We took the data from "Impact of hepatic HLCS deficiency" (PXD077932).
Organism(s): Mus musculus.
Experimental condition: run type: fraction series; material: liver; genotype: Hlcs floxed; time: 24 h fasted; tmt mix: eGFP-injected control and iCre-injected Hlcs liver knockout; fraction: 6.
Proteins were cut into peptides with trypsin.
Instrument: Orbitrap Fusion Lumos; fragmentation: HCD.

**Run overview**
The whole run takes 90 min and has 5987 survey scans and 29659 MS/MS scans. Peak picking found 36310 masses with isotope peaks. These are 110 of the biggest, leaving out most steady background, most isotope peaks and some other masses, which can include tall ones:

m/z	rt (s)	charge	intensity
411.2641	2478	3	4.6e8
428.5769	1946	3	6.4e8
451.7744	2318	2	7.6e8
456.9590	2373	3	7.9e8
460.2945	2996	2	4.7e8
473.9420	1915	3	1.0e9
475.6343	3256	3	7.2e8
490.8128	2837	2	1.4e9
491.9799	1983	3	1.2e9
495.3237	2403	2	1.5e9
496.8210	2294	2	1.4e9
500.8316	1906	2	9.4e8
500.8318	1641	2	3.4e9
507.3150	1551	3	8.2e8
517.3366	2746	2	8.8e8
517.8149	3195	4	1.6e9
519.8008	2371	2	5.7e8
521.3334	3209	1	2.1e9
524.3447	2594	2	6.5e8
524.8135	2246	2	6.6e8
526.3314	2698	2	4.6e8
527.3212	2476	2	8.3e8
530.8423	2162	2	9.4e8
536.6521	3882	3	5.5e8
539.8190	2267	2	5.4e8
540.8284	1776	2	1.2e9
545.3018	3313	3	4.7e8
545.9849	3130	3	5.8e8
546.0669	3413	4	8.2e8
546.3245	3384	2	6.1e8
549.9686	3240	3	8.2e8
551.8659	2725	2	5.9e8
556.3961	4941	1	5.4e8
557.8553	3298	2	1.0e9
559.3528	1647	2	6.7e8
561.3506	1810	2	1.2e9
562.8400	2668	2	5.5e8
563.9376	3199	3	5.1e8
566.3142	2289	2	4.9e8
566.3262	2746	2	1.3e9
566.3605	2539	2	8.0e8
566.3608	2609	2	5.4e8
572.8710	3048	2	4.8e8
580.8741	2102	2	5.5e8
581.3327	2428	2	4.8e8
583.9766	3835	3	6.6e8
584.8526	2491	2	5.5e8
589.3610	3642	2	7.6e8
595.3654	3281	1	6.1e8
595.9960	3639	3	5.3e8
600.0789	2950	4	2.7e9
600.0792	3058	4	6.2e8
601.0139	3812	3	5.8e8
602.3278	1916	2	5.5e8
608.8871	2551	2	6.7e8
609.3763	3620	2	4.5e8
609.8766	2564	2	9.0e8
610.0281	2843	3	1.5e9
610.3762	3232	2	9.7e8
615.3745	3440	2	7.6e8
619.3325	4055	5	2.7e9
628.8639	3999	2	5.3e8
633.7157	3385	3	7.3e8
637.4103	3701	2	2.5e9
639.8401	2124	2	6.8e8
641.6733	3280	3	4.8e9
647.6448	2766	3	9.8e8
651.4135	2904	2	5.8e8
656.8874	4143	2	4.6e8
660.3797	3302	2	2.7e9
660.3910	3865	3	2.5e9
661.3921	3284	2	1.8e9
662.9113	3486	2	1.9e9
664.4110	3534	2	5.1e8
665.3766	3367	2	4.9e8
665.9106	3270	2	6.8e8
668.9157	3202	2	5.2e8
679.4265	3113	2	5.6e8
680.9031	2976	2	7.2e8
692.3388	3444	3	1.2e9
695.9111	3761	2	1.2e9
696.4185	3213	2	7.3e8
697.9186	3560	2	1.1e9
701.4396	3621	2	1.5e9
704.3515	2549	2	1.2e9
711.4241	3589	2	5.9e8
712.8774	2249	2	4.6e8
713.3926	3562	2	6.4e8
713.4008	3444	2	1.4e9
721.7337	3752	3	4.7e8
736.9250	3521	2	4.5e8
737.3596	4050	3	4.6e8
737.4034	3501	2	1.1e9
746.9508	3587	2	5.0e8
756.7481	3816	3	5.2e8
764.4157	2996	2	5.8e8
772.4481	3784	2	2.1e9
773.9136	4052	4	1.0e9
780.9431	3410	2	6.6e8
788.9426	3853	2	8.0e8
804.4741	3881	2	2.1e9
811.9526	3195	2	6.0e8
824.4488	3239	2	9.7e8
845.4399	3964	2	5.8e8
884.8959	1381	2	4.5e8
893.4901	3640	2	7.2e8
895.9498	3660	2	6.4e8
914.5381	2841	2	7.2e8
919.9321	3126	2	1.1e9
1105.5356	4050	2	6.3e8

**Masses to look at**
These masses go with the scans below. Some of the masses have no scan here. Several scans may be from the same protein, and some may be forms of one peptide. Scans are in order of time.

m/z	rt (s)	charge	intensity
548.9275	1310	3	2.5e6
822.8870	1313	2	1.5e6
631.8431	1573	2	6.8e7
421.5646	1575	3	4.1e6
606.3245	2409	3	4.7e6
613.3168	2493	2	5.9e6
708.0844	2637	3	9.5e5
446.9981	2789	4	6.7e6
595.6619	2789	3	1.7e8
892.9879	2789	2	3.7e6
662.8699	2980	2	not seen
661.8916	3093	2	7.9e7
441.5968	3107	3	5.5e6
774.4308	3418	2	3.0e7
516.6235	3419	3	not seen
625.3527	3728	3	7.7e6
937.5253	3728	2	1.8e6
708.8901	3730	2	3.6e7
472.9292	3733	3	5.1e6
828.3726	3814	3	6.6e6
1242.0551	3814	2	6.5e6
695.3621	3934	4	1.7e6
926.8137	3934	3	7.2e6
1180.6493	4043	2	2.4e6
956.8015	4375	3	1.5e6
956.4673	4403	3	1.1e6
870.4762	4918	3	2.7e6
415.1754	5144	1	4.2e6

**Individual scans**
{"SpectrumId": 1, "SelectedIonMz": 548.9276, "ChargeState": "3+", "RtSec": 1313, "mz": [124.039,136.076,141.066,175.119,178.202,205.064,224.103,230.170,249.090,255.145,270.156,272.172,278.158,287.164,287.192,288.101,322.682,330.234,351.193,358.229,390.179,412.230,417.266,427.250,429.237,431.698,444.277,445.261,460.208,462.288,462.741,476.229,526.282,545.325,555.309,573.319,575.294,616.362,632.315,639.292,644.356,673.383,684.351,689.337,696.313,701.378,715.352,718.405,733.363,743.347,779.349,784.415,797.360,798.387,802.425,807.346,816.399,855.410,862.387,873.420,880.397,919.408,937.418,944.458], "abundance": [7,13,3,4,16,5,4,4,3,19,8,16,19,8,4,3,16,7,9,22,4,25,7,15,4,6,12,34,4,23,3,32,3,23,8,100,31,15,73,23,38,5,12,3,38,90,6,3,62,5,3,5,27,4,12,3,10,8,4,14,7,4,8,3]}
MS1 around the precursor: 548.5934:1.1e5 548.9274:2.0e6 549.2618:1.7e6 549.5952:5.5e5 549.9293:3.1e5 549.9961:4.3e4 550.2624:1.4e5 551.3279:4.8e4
Fragment assignments: 175.119 is y(1) | 272.172 is y(2) | 476.229 is y(4) | 639.292 is y(5) | 696.313 is y(6) | 797.360 is y(7) | 287.192 is b(1) | 358.229 is b(2) | 445.261 is b(3) | 573.319 is b(4) | 644.356 is b(5) | 701.378 is b(6) | 255.145 is y(2)-17 | 412.230 is y(4)-64 | 575.294 is y(5)-64 | 632.315 is y(6)-64 | 733.363 is y(7)-64 | 779.349 is y(7)-18 | 390.179 is y(7)-18^2 | 880.397 is y(8)-64 | 937.418 is y(9)-64 | 427.250 is b(3)-18 | 555.309 is b(4)-18 | 684.351 is b(6)-17 | 784.415 is b(7)-64 | 330.234 is a(2) | 417.266 is a(3) | 545.325 is a(4) | 616.362 is a(5) | 673.383 is a(6) | 205.064 is GM[+15.9949] internal | 249.090 is M[+15.9949]T internal | 136.076 is Y immonium | 230.170 is whole tag
Best match: [+229.1629]-GASQAGM[+15.9949]TGYGM[+15.9949]PR (confidence 99%)

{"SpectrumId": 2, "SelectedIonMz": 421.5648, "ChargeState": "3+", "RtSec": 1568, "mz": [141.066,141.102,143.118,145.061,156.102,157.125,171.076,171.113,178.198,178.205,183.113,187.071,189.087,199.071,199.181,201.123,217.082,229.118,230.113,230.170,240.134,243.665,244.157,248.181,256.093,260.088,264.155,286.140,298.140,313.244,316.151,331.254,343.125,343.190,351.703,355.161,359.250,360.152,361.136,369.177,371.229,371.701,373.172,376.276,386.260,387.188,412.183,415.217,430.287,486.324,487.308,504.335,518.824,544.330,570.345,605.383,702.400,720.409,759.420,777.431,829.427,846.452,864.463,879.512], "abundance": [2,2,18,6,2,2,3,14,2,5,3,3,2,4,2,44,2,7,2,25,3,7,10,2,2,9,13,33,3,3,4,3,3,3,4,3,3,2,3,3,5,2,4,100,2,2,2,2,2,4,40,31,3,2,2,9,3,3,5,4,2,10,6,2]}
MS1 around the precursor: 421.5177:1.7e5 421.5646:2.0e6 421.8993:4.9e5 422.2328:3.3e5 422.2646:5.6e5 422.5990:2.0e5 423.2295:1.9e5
Fragment assignments: 376.276 is y(1) | 504.335 is y(2) | 605.383 is y(3) | 720.409 is y(4) | 777.431 is y(5) | 864.463 is y(6) | 171.113 is b(2) | 286.140 is b(3) | 359.250 is y(1)-17 | 486.324 is y(2)-18 | 487.308 is y(2)-17 | 244.157 is y(2)-17^2 | 702.400 is y(4)-18 | 351.703 is y(4)-18^2 | 759.420 is y(5)-18 | 846.452 is y(6)-18 | 143.118 is a(2) | 145.061 is SG internal | 183.113 is IS-18 internal | 187.071 is AD internal | 189.087 is DT-28 internal | 199.071 is DT-18 internal | 201.123 is IS internal | 217.082 is DT internal | 229.118 is DI internal | 230.113 is TQ internal | 260.088 is SGD internal | 298.140 is DIS-18 internal | 316.151 is DIS internal | 361.136 is SGDT internal | 373.172 is DISG internal | 387.188 is ADIS internal | 230.170 is whole tag
Best match: VADISGDTQK[+229.1629] (confidence 99%)

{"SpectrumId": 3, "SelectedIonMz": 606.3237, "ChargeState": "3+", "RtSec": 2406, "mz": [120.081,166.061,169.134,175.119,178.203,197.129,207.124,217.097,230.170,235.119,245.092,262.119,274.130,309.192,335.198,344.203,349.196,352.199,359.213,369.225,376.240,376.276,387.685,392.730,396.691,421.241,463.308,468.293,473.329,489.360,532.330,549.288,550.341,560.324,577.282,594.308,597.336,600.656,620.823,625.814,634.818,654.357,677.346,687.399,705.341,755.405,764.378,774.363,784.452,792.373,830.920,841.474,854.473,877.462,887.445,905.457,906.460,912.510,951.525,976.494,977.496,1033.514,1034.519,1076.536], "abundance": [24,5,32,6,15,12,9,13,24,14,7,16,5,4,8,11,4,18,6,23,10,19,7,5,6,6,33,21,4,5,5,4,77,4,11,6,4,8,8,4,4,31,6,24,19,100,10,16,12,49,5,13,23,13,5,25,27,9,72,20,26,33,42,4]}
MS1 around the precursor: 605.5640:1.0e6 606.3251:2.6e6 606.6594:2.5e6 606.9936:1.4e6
Fragment assignments: 376.276 is y(1) | 463.308 is y(2) | 550.341 is y(3) | 687.399 is y(4) | 344.203 is y(4)^2 | 784.452 is y(5) | 392.730 is y(5)^2 | 841.474 is y(6) | 421.241 is y(6)^2 | 912.510 is y(7) | 359.213 is b(1) | 577.282 is b(2) | 705.341 is b(3) | 792.373 is b(4) | 905.457 is b(5) | 976.494 is b(6) | 1033.514 is b(7) | 532.330 is y(3)-18 | 335.198 is y(4)-18^2 | 774.363 is b(4)-18 | 887.445 is b(5)-18 | 549.288 is a(2) | 677.346 is a(3) | 764.378 is a(4) | 877.462 is a(5) | 600.656 is parent-17^3 | 230.170 is whole tag | 906.460 is b(5)+i | 1034.519 is b(7)+i
Best match: [+229.1629]-EW[+31.9898]QSLAGPHSSK[+229.1629] (confidence 90%)

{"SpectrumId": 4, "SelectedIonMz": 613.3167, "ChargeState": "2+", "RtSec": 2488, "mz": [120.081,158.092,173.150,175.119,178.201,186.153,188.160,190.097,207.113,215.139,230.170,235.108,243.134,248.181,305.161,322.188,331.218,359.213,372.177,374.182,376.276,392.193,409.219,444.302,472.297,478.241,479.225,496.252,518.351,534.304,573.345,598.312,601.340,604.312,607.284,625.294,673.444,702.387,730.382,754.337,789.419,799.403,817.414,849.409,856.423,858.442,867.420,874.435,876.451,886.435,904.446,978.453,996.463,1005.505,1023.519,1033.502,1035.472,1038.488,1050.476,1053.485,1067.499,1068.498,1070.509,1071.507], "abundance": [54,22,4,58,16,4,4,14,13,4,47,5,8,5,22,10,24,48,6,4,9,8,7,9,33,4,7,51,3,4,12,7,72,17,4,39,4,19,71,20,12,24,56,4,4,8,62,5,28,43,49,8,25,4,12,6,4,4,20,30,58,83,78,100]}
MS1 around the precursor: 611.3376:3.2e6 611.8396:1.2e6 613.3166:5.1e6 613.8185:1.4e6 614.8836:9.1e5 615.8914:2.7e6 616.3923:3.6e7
Fragment assignments: 175.119 is y(1) | 322.188 is y(2) | 409.219 is y(3) | 496.252 is y(4) | 625.294 is y(5) | 754.337 is y(6) | 867.420 is y(7) | 359.213 is b(1) | 472.297 is b(2) | 601.340 is b(3) | 730.382 is b(4) | 817.414 is b(5) | 904.446 is b(6) | 158.092 is y(1)-17 | 305.161 is y(2)-17 | 392.193 is y(3)-17 | 478.241 is y(4)-18 | 479.225 is y(4)-17 | 607.284 is y(5)-18 | 849.409 is y(7)-18 | 799.403 is b(5)-18 | 886.435 is b(6)-18 | 1033.502 is b(7)-18 | 331.218 is a(1) | 444.302 is a(2) | 573.345 is a(3) | 702.387 is a(4) | 789.419 is a(5) | 876.451 is a(6) | 604.312 is parent-18^2 | 207.113 is SF-28 internal | 215.139 is LE-28 internal | 235.108 is SF internal | 243.134 is LE internal | 372.177 is LEE internal | 120.081 is F immonium | 230.170 is whole tag
Best match: [+229.1629]-ELEESSFR (confidence 99%)

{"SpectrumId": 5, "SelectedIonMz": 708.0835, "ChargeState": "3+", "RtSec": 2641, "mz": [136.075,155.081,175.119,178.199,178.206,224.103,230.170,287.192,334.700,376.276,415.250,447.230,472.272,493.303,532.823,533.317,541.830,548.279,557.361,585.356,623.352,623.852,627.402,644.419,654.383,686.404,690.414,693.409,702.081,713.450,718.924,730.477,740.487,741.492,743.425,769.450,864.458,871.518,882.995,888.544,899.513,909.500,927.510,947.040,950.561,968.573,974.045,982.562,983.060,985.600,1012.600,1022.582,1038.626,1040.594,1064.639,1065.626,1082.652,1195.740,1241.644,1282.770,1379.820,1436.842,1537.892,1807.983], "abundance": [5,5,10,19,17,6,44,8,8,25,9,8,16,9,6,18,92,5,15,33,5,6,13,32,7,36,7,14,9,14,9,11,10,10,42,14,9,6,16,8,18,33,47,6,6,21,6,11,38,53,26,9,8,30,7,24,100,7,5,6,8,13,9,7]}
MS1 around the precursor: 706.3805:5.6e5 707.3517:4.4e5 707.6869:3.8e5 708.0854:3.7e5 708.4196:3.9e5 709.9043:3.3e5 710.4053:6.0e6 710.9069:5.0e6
Fragment assignments: 376.276 is y(1) | 730.477 is y(4) | 888.544 is y(6) | 985.600 is y(7) | 493.303 is y(7)^2 | 1082.652 is y(8) | 541.830 is y(8)^2 | 1195.740 is y(9) | 1282.770 is y(10) | 1379.820 is y(11) | 690.414 is y(11)^2 | 1436.842 is y(12) | 718.924 is y(12)^2 | 1537.892 is y(13) | 769.450 is y(13)^2 | 287.192 is b(1) | 415.250 is b(2) | 472.272 is b(3) | 585.356 is b(4) | 686.404 is b(5) | 743.425 is b(6) | 927.510 is b(8) | 1040.594 is b(9) | 713.450 is y(4)-17 | 871.518 is y(6)-17 | 968.573 is y(7)-17 | 1064.639 is y(8)-18 | 1065.626 is y(8)-17 | 532.823 is y(8)-18^2 | 533.317 is y(8)-17^2 | 909.500 is b(8)-18 | 1022.582 is b(9)-18 | 557.361 is a(4) | 899.513 is a(8) | 1012.600 is a(9) | 702.081 is parent-18^3 | 155.081 is GP internal | 230.170 is whole tag
Best match: [+229.1629]-GQGLTGPSLPPGTPTRK[+229.1629] (confidence 99%)

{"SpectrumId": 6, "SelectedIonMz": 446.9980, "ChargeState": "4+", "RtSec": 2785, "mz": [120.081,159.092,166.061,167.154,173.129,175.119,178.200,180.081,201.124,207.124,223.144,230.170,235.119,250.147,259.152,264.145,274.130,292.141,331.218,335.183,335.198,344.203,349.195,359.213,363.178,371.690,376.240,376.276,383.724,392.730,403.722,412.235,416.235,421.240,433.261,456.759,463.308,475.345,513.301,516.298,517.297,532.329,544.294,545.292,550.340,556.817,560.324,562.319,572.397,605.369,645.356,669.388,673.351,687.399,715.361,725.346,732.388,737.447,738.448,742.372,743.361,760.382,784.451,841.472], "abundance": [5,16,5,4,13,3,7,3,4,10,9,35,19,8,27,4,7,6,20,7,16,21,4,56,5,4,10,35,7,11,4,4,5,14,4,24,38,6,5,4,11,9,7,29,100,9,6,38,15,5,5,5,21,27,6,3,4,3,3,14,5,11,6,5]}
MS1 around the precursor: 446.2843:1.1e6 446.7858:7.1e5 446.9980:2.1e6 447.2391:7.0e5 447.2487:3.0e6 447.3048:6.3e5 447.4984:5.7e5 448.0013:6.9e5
Compared with scan 3, this peptide measures about 31.99 Da lighter. Shared peaks include that scan's y(2), y(3), y(4), y(4)^2, y(5), y(5)^2, y(6) and y(6)^2. Shifted by that mass: that scan's b(2) to 545.292, b(3) to 673.351, b(4) to 760.382.
Fragment assignments: 376.276 is y(1) | 463.308 is y(2) | 550.340 is y(3) | 687.399 is y(4) | 344.203 is y(4)^2 | 784.451 is y(5) | 392.730 is y(5)^2 | 841.472 is y(6) | 421.240 is y(6)^2 | 456.759 is y(7)^2 | 513.301 is y(8)^2 | 556.817 is y(9)^2 | 359.213 is b(1) | 545.292 is b(2) | 673.351 is b(3) | 760.382 is b(4) | 532.329 is y(3)-18 | 669.388 is y(4)-18 | 335.198 is y(4)-18^2 | 383.724 is y(5)-18^2 | 412.235 is y(6)-18^2 | 742.372 is b(4)-18 | 743.361 is b(4)-17 | 331.218 is a(1) | 517.297 is a(2) | 645.356 is a(3) | 732.388 is a(4) | 173.129 is SL-28 internal | 201.124 is SL internal | 207.124 is PH-28 internal | 235.119 is PH internal | 292.141 is GPH internal | 363.178 is AGPH internal | 159.092 is W immonium | 230.170 is whole tag
Best match: [+229.1629]-EWQSLAGPHSSK[+229.1629] (confidence 99%)

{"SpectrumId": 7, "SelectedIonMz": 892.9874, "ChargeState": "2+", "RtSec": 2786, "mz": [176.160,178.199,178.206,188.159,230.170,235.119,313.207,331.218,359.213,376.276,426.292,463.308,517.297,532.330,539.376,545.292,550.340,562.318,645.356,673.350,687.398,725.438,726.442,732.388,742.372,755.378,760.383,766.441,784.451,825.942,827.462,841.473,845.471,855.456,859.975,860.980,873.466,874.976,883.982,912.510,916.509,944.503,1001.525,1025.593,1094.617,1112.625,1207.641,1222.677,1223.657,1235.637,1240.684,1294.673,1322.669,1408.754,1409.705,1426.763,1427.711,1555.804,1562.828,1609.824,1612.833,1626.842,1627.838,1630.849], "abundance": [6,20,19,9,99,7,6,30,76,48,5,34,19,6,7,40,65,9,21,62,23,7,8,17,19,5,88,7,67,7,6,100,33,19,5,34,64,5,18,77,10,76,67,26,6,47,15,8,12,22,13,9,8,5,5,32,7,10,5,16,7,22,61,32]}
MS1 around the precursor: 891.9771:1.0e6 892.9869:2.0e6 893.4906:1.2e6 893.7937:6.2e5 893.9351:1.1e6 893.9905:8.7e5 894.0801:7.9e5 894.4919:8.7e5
Same neutral mass as scan 6, in a different charge state and at about the same time. Shared peaks include scan 6's b(3), b(4), y(1), y(2), y(3), y(4), y(5) and y(6).
Fragment assignments: 376.276 is y(1) | 463.308 is y(2) | 550.340 is y(3) | 687.398 is y(4) | 784.451 is y(5) | 841.473 is y(6) | 912.510 is y(7) | 1025.593 is y(8) | 1112.625 is y(9) | 1240.684 is y(10) | 1426.763 is y(11) | 359.213 is b(1) | 545.292 is b(2) | 673.350 is b(3) | 760.383 is b(4) | 873.466 is b(5) | 944.503 is b(6) | 1001.525 is b(7) | 1235.637 is b(9) | 1322.669 is b(10) | 1409.705 is b(11) | 532.330 is y(3)-18 | 766.441 is y(5)-18 | 1094.617 is y(9)-18 | 1222.677 is y(10)-18 | 1223.657 is y(10)-17 | 1408.754 is y(11)-18 | 742.372 is b(4)-18 | 855.456 is b(5)-18 | 331.218 is a(1) | 517.297 is a(2) | 645.356 is a(3) | 732.388 is a(4) | 845.471 is a(5) | 916.509 is a(6) | 1207.641 is a(9) | 1294.673 is a(10) | 883.982 is parent-18^2 | 235.119 is PH internal | 230.170 is whole tag
Best match: [+229.1629]-EWQSLAGPHSSK[+229.1629] (confidence 99%)

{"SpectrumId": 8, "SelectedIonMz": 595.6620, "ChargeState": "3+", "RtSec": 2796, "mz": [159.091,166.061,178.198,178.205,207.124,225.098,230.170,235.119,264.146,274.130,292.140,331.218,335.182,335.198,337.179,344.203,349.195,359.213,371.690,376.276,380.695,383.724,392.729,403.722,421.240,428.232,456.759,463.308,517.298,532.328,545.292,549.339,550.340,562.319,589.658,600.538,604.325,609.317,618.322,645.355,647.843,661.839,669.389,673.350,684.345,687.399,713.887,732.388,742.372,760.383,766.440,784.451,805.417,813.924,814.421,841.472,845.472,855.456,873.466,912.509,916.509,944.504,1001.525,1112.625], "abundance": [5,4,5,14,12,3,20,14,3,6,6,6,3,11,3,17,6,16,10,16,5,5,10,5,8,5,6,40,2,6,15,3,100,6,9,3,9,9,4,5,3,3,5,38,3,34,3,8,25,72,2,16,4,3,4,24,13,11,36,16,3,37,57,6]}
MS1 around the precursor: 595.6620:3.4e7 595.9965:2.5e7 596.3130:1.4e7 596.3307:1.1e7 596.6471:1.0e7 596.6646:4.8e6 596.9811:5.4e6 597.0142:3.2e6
The same neutral mass as scan 6, at another charge and at about the same time. Shared peaks include scan 6's y(3), y(4), y(4)^2, y(5), y(5)^2, y(6), y(6)^2 and y(7)^2.
Fragment assignments: 376.276 is y(1) | 463.308 is y(2) | 550.340 is y(3) | 687.399 is y(4) | 344.203 is y(4)^2 | 784.451 is y(5) | 392.729 is y(5)^2 | 841.472 is y(6) | 421.240 is y(6)^2 | 912.509 is y(7) | 456.759 is y(7)^2 | 1112.625 is y(9) | 713.887 is y(11)^2 | 359.213 is b(1) | 545.292 is b(2) | 673.350 is b(3) | 760.383 is b(4) | 873.466 is b(5) | 944.504 is b(6) | 1001.525 is b(7) | 618.322 is b(9)^2 | 661.839 is b(10)^2 | 532.328 is y(3)-18 | 669.389 is y(4)-18 | 335.198 is y(4)-18^2 | 766.440 is y(5)-18 | 383.724 is y(5)-18^2 | 742.372 is b(4)-18 | 855.456 is b(5)-18 | 609.317 is b(9)-18^2 | 331.218 is a(1) | 517.298 is a(2) | 645.355 is a(3) | 732.388 is a(4) | 845.472 is a(5) | 916.509 is a(6) | 589.658 is parent-18^3 | 207.124 is PH-28 internal | 225.098 is HS internal | 235.119 is PH internal | 292.140 is GPH internal | 159.091 is W immonium | 230.170 is whole tag
Best match: [+229.1629]-EWQSLAGPHSSK[+229.1629] (confidence 99%)

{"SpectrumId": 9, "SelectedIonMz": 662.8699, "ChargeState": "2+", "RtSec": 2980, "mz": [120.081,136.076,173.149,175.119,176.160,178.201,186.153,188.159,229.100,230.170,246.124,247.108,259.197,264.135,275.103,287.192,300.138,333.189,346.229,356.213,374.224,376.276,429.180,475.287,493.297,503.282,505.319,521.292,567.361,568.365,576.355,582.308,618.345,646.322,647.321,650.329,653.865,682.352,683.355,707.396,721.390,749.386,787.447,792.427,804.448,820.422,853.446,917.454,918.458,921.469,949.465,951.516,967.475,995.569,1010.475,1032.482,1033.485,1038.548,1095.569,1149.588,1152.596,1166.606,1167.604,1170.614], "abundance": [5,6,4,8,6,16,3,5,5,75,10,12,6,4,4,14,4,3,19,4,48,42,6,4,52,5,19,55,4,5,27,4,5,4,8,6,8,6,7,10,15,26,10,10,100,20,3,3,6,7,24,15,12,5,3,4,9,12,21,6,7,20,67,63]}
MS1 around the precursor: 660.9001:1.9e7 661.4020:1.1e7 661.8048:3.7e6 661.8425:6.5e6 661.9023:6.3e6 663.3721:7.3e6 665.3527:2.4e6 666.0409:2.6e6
Fragment assignments: 376.276 is y(1) | 505.319 is y(2) | 576.355 is y(3) | 707.396 is y(4) | 804.448 is y(5) | 951.516 is y(6) | 1038.548 is y(7) | 287.192 is b(1) | 374.224 is b(2) | 521.292 is b(3) | 618.345 is b(4) | 749.386 is b(5) | 820.422 is b(6) | 949.465 is b(7) | 356.213 is b(2)-18 | 503.282 is b(3)-18 | 259.197 is a(1) | 346.229 is a(2) | 493.297 is a(3) | 721.390 is a(5) | 792.427 is a(6) | 921.469 is a(7) | 653.865 is parent-18^2 | 229.100 is PM internal | 300.138 is PMA internal | 429.180 is PMAE internal | 120.081 is F immonium | 230.170 is whole tag
Best match: [+229.1629]-GSFPMAEK[+229.1629] (confidence 99%)

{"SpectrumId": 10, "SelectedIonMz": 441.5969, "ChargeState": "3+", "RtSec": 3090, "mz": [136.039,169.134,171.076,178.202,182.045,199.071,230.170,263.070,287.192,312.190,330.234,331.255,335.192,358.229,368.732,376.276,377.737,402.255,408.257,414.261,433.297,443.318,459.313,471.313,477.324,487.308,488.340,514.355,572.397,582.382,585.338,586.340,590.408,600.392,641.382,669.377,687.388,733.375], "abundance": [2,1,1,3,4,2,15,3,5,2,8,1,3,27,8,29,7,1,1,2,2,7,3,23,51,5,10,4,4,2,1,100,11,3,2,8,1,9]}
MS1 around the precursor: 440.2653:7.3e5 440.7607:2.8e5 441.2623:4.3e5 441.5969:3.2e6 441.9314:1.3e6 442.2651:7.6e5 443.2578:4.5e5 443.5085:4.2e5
Fragment assignments: 376.276 is y(1) | 477.324 is y(2) | 590.408 is y(3) | 287.192 is b(1) | 358.229 is b(2) | 471.313 is b(3) | 586.340 is b(4) | 733.375 is b(5) | 459.313 is y(2)-18 | 572.397 is y(3)-18 | 669.377 is b(5)-64 | 330.234 is a(2) | 443.318 is a(3) | 263.070 is DM[+15.9949] internal | 230.170 is whole tag
Best match: [+229.1629]-GALDM[+15.9949]LTK[+229.1629] (confidence 99%)

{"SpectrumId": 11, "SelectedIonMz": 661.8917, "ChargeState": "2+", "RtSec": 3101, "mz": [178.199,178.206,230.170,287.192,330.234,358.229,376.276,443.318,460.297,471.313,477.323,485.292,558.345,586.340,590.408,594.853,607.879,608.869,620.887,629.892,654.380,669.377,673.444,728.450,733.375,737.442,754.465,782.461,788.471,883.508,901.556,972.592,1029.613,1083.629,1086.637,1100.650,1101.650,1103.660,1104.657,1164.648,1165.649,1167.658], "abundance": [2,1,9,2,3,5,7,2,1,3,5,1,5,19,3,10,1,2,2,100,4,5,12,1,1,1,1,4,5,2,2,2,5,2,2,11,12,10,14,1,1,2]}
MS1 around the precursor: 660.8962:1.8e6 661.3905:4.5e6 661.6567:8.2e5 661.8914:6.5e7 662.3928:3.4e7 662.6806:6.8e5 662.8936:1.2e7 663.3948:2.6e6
Same neutral mass as scan 10, at another charge and at about the same time. The peaks in common include scan 10's b(1), b(2), b(3), b(4), b(5), y(1), y(2) and y(3).
Fragment assignments: 376.276 is y(1) | 477.323 is y(2) | 590.408 is y(3) | 737.442 is y(4) | 287.192 is b(1) | 358.229 is b(2) | 471.313 is b(3) | 586.340 is b(4) | 733.375 is b(5) | 460.297 is y(2)-17 | 673.444 is y(4)-64 | 788.471 is y(5)-64 | 901.556 is y(6)-64 | 972.592 is y(7)-64 | 669.377 is b(5)-64 | 782.461 is b(6)-64 | 883.508 is b(7)-64 | 330.234 is a(2) | 443.318 is a(3) | 558.345 is a(4) | 629.892 is parent-64^2 | 230.170 is whole tag
Best match: [+229.1629]-GALDM[+15.9949]LTK[+229.1629] (confidence 99%)

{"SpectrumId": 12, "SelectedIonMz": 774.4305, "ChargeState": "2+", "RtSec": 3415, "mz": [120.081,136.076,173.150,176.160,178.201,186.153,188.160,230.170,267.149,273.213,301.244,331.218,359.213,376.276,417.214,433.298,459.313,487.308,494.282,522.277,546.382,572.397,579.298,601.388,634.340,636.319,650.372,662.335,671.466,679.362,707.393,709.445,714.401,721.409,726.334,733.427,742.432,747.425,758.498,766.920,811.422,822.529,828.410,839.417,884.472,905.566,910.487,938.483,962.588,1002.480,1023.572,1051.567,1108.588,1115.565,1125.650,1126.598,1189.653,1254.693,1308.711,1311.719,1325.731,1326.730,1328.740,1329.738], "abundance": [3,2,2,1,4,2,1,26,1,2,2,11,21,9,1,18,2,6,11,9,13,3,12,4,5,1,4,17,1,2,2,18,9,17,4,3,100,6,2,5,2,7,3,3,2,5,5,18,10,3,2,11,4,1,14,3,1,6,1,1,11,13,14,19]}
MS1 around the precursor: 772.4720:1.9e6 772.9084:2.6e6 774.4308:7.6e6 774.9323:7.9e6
Fragment assignments: 376.276 is y(1) | 433.298 is y(2) | 546.382 is y(3) | 709.445 is y(4) | 822.529 is y(5) | 1189.653 is y(8) | 359.213 is b(1) | 522.277 is b(2) | 579.298 is b(3) | 726.334 is b(4) | 839.417 is b(5) | 1002.480 is b(6) | 1115.565 is b(7) | 905.566 is y(6)-64 | 962.588 is y(7)-64 | 1125.650 is y(8)-64 | 662.335 is b(4)-64 | 938.483 is b(6)-64 | 1051.567 is b(7)-64 | 1108.588 is b(8)-64 | 331.218 is a(1) | 494.282 is a(2) | 811.422 is a(5) | 742.432 is parent-64^2 | 136.076 is Y immonium | 230.170 is whole tag
Best match: [+229.1629]-EYGM[+15.9949]IYLGK[+229.1629] (confidence 99%)

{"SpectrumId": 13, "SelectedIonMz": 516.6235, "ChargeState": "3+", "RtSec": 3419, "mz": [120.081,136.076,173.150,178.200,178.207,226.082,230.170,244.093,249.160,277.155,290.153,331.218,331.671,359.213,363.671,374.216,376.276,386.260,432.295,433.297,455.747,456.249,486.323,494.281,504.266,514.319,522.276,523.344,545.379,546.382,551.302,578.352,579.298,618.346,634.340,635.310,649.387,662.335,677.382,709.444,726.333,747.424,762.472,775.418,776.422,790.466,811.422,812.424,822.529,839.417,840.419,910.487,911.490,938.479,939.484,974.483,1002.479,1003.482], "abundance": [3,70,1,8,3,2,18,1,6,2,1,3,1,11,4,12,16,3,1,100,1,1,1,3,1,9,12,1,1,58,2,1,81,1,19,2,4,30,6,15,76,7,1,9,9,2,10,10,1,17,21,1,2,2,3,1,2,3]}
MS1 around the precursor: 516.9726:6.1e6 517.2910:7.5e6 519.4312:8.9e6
Same neutral mass as scan 12, in a different charge state and at about the same time. Shared peaks include scan 12's b(4), b(5), b(6), y(1), y(2), y(3), y(4) and y(5).
Fragment assignments: 376.276 is y(1) | 433.297 is y(2) | 546.382 is y(3) | 709.444 is y(4) | 822.529 is y(5) | 359.213 is b(1) | 522.276 is b(2) | 579.298 is b(3) | 726.333 is b(4) | 839.417 is b(5) | 1002.479 is b(6) | 504.266 is b(2)-18 | 662.335 is b(4)-64 | 775.418 is b(5)-64 | 938.479 is b(6)-64 | 331.218 is a(1) | 494.281 is a(2) | 551.302 is a(3) | 811.422 is a(5) | 974.483 is a(6) | 249.160 is IY-28 internal | 277.155 is IY internal | 136.076 is Y immonium | 230.170 is whole tag
Best match: [+229.1629]-EYGM[+15.9949]IYLGK[+229.1629] (confidence 99%)

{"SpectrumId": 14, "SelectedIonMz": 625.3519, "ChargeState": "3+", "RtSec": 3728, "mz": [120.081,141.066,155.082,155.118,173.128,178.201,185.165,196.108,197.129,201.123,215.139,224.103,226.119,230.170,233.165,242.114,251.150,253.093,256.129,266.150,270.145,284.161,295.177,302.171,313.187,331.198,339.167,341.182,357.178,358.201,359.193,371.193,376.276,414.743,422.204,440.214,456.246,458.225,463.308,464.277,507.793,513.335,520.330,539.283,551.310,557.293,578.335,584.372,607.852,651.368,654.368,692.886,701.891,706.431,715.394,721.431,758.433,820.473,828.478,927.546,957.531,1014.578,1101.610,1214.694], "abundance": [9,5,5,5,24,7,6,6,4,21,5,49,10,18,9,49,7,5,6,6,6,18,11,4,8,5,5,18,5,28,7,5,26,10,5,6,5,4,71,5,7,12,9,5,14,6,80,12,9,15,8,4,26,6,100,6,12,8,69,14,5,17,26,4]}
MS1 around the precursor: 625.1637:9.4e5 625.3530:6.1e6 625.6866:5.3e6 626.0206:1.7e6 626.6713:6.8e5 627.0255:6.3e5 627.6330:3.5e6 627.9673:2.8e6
Fragment assignments: 376.276 is y(1) | 463.308 is y(2) | 578.335 is y(3) | 715.394 is y(4) | 358.201 is y(4)^2 | 828.478 is y(5) | 414.743 is y(5)^2 | 927.546 is y(6) | 464.277 is y(6)^2 | 1014.578 is y(7) | 507.793 is y(7)^2 | 1101.610 is y(8) | 551.310 is y(8)^2 | 1214.694 is y(9) | 607.852 is y(9)^2 | 651.368 is y(10)^2 | 701.891 is y(11)^2 | 758.433 is y(12)^2 | 359.193 is b(4) | 692.886 is y(11)-18^2 | 141.066 is b(2)-18 | 242.114 is b(3)-18 | 341.182 is b(4)-18 | 331.198 is a(4) | 173.128 is TV-28 internal | 197.129 is IT-18 internal | 201.123 is TV internal | 215.139 is IT internal | 251.150 is LH internal | 253.093 is HD internal | 284.161 is TTV-18 internal | 302.171 is TTV internal | 230.170 is whole tag
Best match: GTTVITSLSSVLHDSK[+229.1629] (confidence 99%)

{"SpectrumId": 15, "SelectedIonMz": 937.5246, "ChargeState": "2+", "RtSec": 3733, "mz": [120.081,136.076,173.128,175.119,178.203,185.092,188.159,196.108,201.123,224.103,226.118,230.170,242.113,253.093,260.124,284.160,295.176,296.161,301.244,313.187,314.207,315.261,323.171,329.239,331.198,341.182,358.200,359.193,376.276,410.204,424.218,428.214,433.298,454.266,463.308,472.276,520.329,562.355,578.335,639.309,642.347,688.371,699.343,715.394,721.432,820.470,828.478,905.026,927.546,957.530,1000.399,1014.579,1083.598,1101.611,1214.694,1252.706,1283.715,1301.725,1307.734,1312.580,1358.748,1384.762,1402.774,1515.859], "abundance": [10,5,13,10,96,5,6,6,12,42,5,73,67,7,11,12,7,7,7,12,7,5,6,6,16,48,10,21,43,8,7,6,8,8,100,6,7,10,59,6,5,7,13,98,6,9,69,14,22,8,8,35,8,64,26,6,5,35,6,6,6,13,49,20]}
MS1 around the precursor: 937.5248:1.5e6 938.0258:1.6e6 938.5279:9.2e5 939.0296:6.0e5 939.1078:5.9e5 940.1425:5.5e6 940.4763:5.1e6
The same neutral mass as scan 14, in a different charge state and at about the same time. Recurring here: that scan's y(2), y(3), y(4), y(5), y(6), y(7), y(8) and y(9).
Fragment assignments: 376.276 is y(1) | 463.308 is y(2) | 578.335 is y(3) | 715.394 is y(4) | 828.478 is y(5) | 927.546 is y(6) | 1014.579 is y(7) | 1101.611 is y(8) | 1214.694 is y(9) | 1301.725 is y(10) | 1402.774 is y(11) | 1515.859 is y(12) | 260.124 is b(3) | 359.193 is b(4) | 472.276 is b(5) | 1083.598 is y(8)-18 | 1283.715 is y(10)-18 | 1384.762 is y(11)-18 | 242.113 is b(3)-18 | 341.182 is b(4)-18 | 454.266 is b(5)-18 | 642.347 is b(7)-18 | 331.198 is a(4) | 173.128 is TV-28 internal | 201.123 is TV internal | 253.093 is HD internal | 314.207 is TVI internal | 230.170 is whole tag
Best match: GTTVITSLSSVLHDSK[+229.1629] (confidence 99%)

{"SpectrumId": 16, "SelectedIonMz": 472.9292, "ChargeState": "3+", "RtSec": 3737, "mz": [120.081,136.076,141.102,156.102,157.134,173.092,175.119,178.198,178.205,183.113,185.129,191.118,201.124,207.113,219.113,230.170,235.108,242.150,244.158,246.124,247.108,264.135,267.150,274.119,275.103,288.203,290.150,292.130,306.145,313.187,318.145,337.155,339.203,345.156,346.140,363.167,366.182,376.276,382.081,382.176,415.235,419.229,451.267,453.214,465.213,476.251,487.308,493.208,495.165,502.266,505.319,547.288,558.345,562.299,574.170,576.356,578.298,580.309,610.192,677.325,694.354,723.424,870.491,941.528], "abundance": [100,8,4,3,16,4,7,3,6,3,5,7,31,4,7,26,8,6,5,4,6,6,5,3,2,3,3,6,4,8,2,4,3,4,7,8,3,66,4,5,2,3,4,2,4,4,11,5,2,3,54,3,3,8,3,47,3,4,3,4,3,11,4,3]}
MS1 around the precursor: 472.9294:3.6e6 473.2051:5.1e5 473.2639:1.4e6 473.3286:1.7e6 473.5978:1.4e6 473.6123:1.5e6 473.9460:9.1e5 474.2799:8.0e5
Fragment assignments: 376.276 is y(1) | 505.319 is y(2) | 576.356 is y(3) | 723.424 is y(4) | 870.491 is y(5) | 941.528 is y(6) | 185.129 is b(2) | 313.187 is b(3) | 476.251 is b(4) | 547.288 is b(5) | 694.354 is b(6) | 487.308 is y(2)-18 | 244.158 is y(2)-18^2 | 558.345 is y(3)-18 | 677.325 is b(6)-17 | 157.134 is a(2) | 191.118 is AF-28 internal | 207.113 is YA-28 internal | 219.113 is AF internal | 235.108 is YA internal | 242.150 is LQ internal | 264.135 is QY-28 internal | 292.130 is QY internal | 363.167 is QYA internal | 366.182 is AFF internal | 382.176 is YAF internal | 120.081 is F immonium | 136.076 is Y immonium | 230.170 is whole tag
Best match: ALQYAFFAEK[+229.1629] (confidence 99%)

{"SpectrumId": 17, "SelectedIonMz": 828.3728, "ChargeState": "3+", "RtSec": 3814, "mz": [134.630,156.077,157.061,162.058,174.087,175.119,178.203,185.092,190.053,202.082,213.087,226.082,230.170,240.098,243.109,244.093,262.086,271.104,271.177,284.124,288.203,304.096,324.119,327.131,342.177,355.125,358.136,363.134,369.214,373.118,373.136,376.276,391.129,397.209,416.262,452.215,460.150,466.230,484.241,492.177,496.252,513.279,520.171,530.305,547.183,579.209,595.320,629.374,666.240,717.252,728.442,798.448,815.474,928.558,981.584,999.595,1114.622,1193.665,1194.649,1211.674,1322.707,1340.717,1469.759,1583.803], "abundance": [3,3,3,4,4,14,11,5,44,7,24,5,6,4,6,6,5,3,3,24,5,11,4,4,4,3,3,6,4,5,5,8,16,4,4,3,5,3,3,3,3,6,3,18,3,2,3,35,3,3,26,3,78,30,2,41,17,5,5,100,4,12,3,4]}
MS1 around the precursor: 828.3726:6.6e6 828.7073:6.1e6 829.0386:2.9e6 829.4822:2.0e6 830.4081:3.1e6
Fragment assignments: 175.119 is y(1) | 288.203 is y(2) | 416.262 is y(3) | 530.305 is y(4) | 629.374 is y(5) | 728.442 is y(6) | 815.474 is y(7) | 928.558 is y(8) | 999.595 is y(9) | 1114.622 is y(10) | 1211.674 is y(11) | 1340.717 is y(12) | 1469.759 is y(13) | 1583.803 is y(14) | 190.053 is b(1) | 304.096 is b(2) | 391.129 is b(3) | 271.177 is y(2)-17 | 513.279 is y(4)-17 | 798.448 is y(7)-17 | 981.584 is y(9)-18 | 1193.665 is y(11)-18 | 1194.649 is y(11)-17 | 1322.707 is y(12)-18 | 240.098 is b(2)-64 | 327.131 is b(3)-64 | 373.118 is b(3)-18 | 460.150 is b(4)-18 | 547.183 is b(5)-18 | 162.058 is a(1) | 363.134 is a(3) | 174.087 is NS-28 internal | 185.092 is PD-28 internal | 202.082 is NS internal | 213.087 is PD internal | 226.082 is NE-18 internal | 243.109 is NQ internal | 244.093 is NE internal | 262.086 is M[+15.9949]N internal | 284.124 is PDA internal | 342.177 is VNQ internal | 355.125 is NEE-18 internal | 373.136 is NEE internal | 397.209 is PDAL internal | 484.241 is PDALS internal | 492.177 is TM[+15.9949]NE internal | 520.171 is M[+15.9949]NEE internal
Best match: [+42.0106]-M[+15.9949]NSSSSTM[+15.9949]NEEPDALSVVNQLR (confidence 99%)

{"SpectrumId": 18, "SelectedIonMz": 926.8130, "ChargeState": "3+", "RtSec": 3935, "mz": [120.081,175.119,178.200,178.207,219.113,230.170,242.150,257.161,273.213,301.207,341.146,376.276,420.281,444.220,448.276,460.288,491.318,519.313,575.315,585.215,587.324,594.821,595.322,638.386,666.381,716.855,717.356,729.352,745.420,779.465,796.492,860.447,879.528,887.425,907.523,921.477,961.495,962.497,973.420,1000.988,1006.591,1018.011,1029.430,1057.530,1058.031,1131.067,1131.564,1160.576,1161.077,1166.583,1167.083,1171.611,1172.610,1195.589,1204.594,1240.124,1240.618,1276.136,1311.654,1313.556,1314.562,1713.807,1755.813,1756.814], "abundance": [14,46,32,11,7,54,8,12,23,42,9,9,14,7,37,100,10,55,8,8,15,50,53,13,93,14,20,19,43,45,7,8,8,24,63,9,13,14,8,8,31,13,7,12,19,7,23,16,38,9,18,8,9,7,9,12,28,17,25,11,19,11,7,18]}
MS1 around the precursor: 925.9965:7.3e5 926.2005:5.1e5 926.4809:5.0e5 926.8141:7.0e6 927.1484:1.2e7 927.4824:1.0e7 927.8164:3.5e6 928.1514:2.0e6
Fragment assignments: 175.119 is y(1) | 460.288 is y(4) | 575.315 is y(5) | 745.420 is y(7) | 860.447 is y(8) | 961.495 is y(9) | 594.821 is y(11)^2 | 716.855 is y(13)^2 | 301.207 is b(1) | 448.276 is b(2) | 519.313 is b(3) | 666.381 is b(4) | 779.465 is b(5) | 907.523 is b(6) | 1006.591 is b(7) | 257.161 is y(2)-17 | 1171.611 is y(11)-17 | 1755.813 is y(16)-17 | 273.213 is a(1) | 420.281 is a(2) | 491.318 is a(3) | 638.386 is a(4) | 879.528 is a(6) | 219.113 is FA internal | 242.150 is IQ internal | 341.146 is PQD internal | 444.220 is DART internal | 585.215 is PQDED internal | 120.081 is F immonium | 230.170 is whole tag | 595.322 is y(11)^2+i | 717.356 is y(13)^2+i | 962.497 is y(9)+i | 1172.610 is y(11)-17+i
Best match: [+229.1629]-AFAFIQVPQDEDARTDAVDSVVR (confidence 99%)

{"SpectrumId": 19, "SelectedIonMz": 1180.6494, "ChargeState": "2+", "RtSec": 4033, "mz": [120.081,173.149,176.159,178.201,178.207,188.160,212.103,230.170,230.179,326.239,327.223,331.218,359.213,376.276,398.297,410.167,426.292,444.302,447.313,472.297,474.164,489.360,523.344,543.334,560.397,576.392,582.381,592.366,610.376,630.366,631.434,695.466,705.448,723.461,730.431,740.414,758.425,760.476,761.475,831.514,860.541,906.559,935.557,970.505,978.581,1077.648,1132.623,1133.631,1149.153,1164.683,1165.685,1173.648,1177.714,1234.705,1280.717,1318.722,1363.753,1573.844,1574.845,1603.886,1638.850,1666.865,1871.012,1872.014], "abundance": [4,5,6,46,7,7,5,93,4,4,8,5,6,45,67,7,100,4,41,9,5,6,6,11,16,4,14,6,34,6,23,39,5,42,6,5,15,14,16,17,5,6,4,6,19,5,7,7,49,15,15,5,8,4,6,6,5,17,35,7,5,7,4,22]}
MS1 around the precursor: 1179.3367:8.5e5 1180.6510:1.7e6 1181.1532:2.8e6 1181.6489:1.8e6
Fragment assignments: 376.276 is y(1) | 447.313 is y(2) | 560.397 is y(3) | 631.434 is y(4) | 760.476 is y(5) | 831.514 is y(6) | 978.581 is y(7) | 1077.648 is y(8) | 1164.683 is y(9) | 327.223 is b(1) | 426.292 is b(2) | 523.344 is b(3) | 610.376 is b(4) | 723.461 is b(5) | 1573.844 is y(13)-64 | 1871.012 is y(16)-64 | 592.366 is b(4)-18 | 705.448 is b(5)-18 | 1132.623 is b(9)-64 | 1318.722 is b(11)-64 | 398.297 is a(2) | 582.381 is a(4) | 695.466 is a(5) | 212.103 is PN internal | 474.164 is PNM[+15.9949]D internal | 120.081 is F immonium | 230.170 is whole tag | 1133.631 is b(9)-64+i | 1165.685 is y(9)+i
Best match: [+229.1629]-PVPSLPNM[+15.9949]DSVFAEAIAK[+229.1629] (confidence 98%)

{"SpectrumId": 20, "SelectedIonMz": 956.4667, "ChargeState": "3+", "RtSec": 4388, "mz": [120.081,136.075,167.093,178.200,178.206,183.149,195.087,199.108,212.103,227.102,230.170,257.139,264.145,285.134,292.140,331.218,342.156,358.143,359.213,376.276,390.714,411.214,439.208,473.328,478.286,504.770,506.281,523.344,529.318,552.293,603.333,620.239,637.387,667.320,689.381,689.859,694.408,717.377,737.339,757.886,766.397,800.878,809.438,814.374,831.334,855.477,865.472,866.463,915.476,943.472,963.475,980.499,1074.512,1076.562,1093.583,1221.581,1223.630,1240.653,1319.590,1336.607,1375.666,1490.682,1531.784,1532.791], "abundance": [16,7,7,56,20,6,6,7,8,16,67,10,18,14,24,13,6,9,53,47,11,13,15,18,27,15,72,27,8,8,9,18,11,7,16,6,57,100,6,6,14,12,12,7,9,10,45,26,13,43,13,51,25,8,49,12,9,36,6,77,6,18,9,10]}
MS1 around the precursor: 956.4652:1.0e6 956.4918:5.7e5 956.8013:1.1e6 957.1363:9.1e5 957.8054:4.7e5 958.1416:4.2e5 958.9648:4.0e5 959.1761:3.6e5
Fragment assignments: 376.276 is y(1) | 523.344 is y(2) | 637.387 is y(3) | 694.408 is y(4) | 809.438 is y(5) | 866.463 is y(6) | 980.499 is y(7) | 1093.583 is y(8) | 1240.653 is y(9) | 1531.784 is y(12) | 766.397 is y(12)^2 | 359.213 is b(1) | 506.281 is b(2) | 603.333 is b(3) | 717.377 is b(4) | 943.472 is b(6) | 1074.512 is b(7) | 1221.581 is b(8) | 1336.607 is b(9) | 1490.682 is b(11) | 814.374 is b(12)^2 | 963.475 is y(7)-17 | 1076.562 is y(8)-17 | 1223.630 is y(9)-17 | 757.886 is y(12)-17^2 | 1319.590 is b(9)-17 | 331.218 is a(1) | 478.286 is a(2) | 689.381 is a(4) | 915.476 is a(6) | 167.093 is GH-28 internal | 195.087 is GH internal | 199.108 is PE-28 internal | 212.103 is PN internal | 227.102 is PE internal | 257.139 is HF-28 internal | 285.134 is HF internal | 292.140 is PGH internal | 342.156 is GHF internal | 358.143 is PEM internal | 439.208 is PGHF internal | 552.293 is PGHFL internal | 620.239 is PEMFD internal | 120.081 is F immonium | 230.170 is whole tag | 1532.791 is y(12)+i
Best match: [+229.1629]-EFPNPEMFDPGHFLNGN[+0.9840]GNFK[+229.1629] (confidence 95%)

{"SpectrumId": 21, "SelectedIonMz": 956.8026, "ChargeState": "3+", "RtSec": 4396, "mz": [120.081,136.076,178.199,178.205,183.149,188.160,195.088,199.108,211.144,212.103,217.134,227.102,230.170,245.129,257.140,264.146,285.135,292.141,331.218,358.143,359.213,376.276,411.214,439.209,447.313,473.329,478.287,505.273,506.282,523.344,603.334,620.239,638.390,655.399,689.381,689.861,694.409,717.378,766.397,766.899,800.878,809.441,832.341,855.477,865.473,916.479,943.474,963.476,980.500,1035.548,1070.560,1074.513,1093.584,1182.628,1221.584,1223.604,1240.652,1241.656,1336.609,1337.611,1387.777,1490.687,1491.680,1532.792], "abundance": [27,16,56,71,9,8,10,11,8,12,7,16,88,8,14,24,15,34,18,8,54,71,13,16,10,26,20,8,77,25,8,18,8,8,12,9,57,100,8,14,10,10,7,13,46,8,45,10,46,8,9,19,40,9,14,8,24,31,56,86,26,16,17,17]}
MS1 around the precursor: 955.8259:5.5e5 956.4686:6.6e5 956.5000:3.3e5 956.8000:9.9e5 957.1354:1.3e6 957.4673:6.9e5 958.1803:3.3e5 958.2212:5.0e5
Fragment assignments: 376.276 is y(1) | 523.344 is y(2) | 694.409 is y(4) | 865.473 is y(6) | 980.500 is y(7) | 1093.584 is y(8) | 1240.652 is y(9) | 766.397 is y(12)^2 | 359.213 is b(1) | 506.282 is b(2) | 603.334 is b(3) | 717.378 is b(4) | 943.474 is b(6) | 1074.513 is b(7) | 1221.584 is b(8) | 1336.609 is b(9) | 1490.687 is b(11) | 963.476 is y(7)-17 | 331.218 is a(1) | 478.287 is a(2) | 689.381 is a(4) | 195.088 is GH internal | 199.108 is PE-28 internal | 212.103 is PN internal | 217.134 is FP-28 internal | 227.102 is PE internal | 245.129 is FP internal | 257.140 is HF-28 internal | 285.135 is HF internal | 292.141 is PGH internal | 358.143 is PEM internal | 439.209 is PGHF internal | 620.239 is PEMFD internal | 120.081 is F immonium | 230.170 is whole tag | 766.899 is y(12)^2+i | 1241.656 is y(9)+i | 1337.611 is b(9)+i | 1491.680 is b(11)+i
Best match: [+229.1629]-EFPNPEMFDPGHFLN[+0.9840]GNGNFK[+229.1629] isolated at M+1 (confidence 70%); [+229.1629]-EFPNPEMFDPGHFLNGN[+0.9840]GNFK[+229.1629] isolated at M+1 (confidence 20%)

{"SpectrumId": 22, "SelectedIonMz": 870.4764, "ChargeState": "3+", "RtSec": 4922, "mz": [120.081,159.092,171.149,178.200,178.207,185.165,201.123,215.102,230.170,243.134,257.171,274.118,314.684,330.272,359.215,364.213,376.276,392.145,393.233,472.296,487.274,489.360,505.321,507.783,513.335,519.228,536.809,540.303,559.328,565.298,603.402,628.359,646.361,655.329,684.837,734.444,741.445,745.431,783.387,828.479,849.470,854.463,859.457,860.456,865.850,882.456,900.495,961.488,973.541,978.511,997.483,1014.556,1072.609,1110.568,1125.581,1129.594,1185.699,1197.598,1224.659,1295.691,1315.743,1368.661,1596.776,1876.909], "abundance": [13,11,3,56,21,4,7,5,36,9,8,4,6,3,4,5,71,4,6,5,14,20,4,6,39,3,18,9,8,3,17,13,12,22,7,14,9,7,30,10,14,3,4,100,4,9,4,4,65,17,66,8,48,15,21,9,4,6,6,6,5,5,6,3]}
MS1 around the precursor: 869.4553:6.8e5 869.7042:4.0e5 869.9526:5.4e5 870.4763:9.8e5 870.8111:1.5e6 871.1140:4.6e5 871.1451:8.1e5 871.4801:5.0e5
Fragment assignments: 376.276 is y(1) | 489.360 is y(2) | 603.402 is y(3) | 734.444 is y(4) | 849.470 is y(5) | 978.511 is y(6) | 1125.581 is y(7) | 1224.659 is y(8) | 1295.691 is y(9) | 359.215 is b(1) | 472.296 is b(2) | 559.328 is b(3) | 646.361 is b(4) | 745.431 is b(5) | 860.456 is b(6) | 973.541 is b(7) | 1072.609 is b(8) | 1185.699 is b(9) | 961.488 is y(6)-17 | 201.123 is LS internal | 215.102 is VD internal | 243.134 is IE internal | 392.145 is FED internal | 120.081 is F immonium | 230.170 is whole tag
Best match: [+229.1629]-ELSSVDLVIEAVFEDMNLK[+229.1629] (confidence 99%)
Apparently also in the isolation window: [+229.1629]-YFDQVDISNGLDWSLDHK[+229.1629], 3+, precursor 870.78. Ions: 513.335 is y(2) | 540.303 is b(2) | 628.359 is y(3) | 655.329 is b(3) | 741.445 is y(4) | 783.387 is b(4) | 828.479 is y(5) | 882.456 is b(5) | 997.483 is b(6) | 1014.556 is y(6) | 1110.568 is b(7) | 1197.598 is b(8) | 1368.661 is b(10) | 1596.776 is b(12)

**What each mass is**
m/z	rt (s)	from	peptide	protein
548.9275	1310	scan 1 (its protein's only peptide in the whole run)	[+229.1629]-GASQAGM[+15.9949]TGYGM[+15.9949]PR	Tagln2 (or a close relative) (rests on one peptide)
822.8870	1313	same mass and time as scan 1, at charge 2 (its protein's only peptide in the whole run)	[+229.1629]-GASQAGM[+15.9949]TGYGM[+15.9949]PR	Tagln2 (or a close relative) (rests on one peptide)
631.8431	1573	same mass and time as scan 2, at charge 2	VADISGDTQK[+229.1629]	Snd1
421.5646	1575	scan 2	VADISGDTQK[+229.1629]	Snd1
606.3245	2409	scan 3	[+229.1629]-EW[+31.9898]QSLAGPHSSK[+229.1629]	Ehhadh
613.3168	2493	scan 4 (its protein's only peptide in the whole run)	[+229.1629]-ELEESSFR	Insr (rests on one peptide)
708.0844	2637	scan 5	[+229.1629]-GQGLTGPSLPPGTPTRK[+229.1629]	Ehhadh
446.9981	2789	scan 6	[+229.1629]-EWQSLAGPHSSK[+229.1629]	Ehhadh
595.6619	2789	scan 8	[+229.1629]-EWQSLAGPHSSK[+229.1629]	Ehhadh
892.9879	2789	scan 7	[+229.1629]-EWQSLAGPHSSK[+229.1629]	Ehhadh
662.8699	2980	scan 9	[+229.1629]-GSFPMAEK[+229.1629]	Cyp2c29
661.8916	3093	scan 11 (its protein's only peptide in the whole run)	[+229.1629]-GALDM[+15.9949]LTK[+229.1629]	Dcxr (rests on one peptide)
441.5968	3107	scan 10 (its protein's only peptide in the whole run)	[+229.1629]-GALDM[+15.9949]LTK[+229.1629]	Dcxr (rests on one peptide)
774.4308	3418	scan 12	[+229.1629]-EYGM[+15.9949]IYLGK[+229.1629]	Snd1
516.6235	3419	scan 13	[+229.1629]-EYGM[+15.9949]IYLGK[+229.1629]	Snd1
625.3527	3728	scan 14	GTTVITSLSSVLHDSK[+229.1629]	Cyp2c29
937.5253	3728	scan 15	GTTVITSLSSVLHDSK[+229.1629]	Cyp2c29
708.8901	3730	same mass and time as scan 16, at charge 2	ALQYAFFAEK[+229.1629]	Ehhadh
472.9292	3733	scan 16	ALQYAFFAEK[+229.1629]	Ehhadh
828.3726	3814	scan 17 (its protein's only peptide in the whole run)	[+42.0106]-M[+15.9949]NSSSSTM[+15.9949]NEEPDALSVVNQLR	Armc1 (rests on one peptide)
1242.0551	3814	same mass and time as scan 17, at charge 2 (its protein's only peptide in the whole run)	[+42.0106]-M[+15.9949]NSSSSTM[+15.9949]NEEPDALSVVNQLR	Armc1 (rests on one peptide)
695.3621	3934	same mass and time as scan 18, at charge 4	[+229.1629]-AFAFIQVPQDEDARTDAVDSVVR	Snd1
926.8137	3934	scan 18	[+229.1629]-AFAFIQVPQDEDARTDAVDSVVR	Snd1
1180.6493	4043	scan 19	[+229.1629]-PVPSLPNM[+15.9949]DSVFAEAIAK[+229.1629]	Ehhadh
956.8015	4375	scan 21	[+229.1629]-EFPNPEMFDPGHFLN[+0.9840]GNGNFK[+229.1629] isolated at M+1 (uncertain)	Cyp2c29
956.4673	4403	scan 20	[+229.1629]-EFPNPEMFDPGHFLNGN[+0.9840]GNFK[+229.1629]	Cyp2c29
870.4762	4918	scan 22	[+229.1629]-ELSSVDLVIEAVFEDMNLK[+229.1629]	Ehhadh
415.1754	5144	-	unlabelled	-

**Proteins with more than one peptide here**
- Scans 2, 12, 13 and 18: 3 peptides of Staphylococcal nuclease domain-containing protein 1 (Snd1, Q78PY7). These scans cover residues 108-116, 504-513 and 797-819 of its 910 residues.
- Scans 3, 5, 6, 7, 8, 16, 19 and 22: 5 peptides of Peroxisomal bifunctional enzyme (Ehhadh, Q9DBM2). These scans cover residues 200-217, 265-274, 366-384, 531-547 and 706-717 of its 718 residues.
- Scans 9, 14, 15, 20 and 21: 3 peptides of Cytochrome P450 2C29 (Cyp2c29, Q64458). These scans cover residues 98-105 and 384-420 of its 490 residues.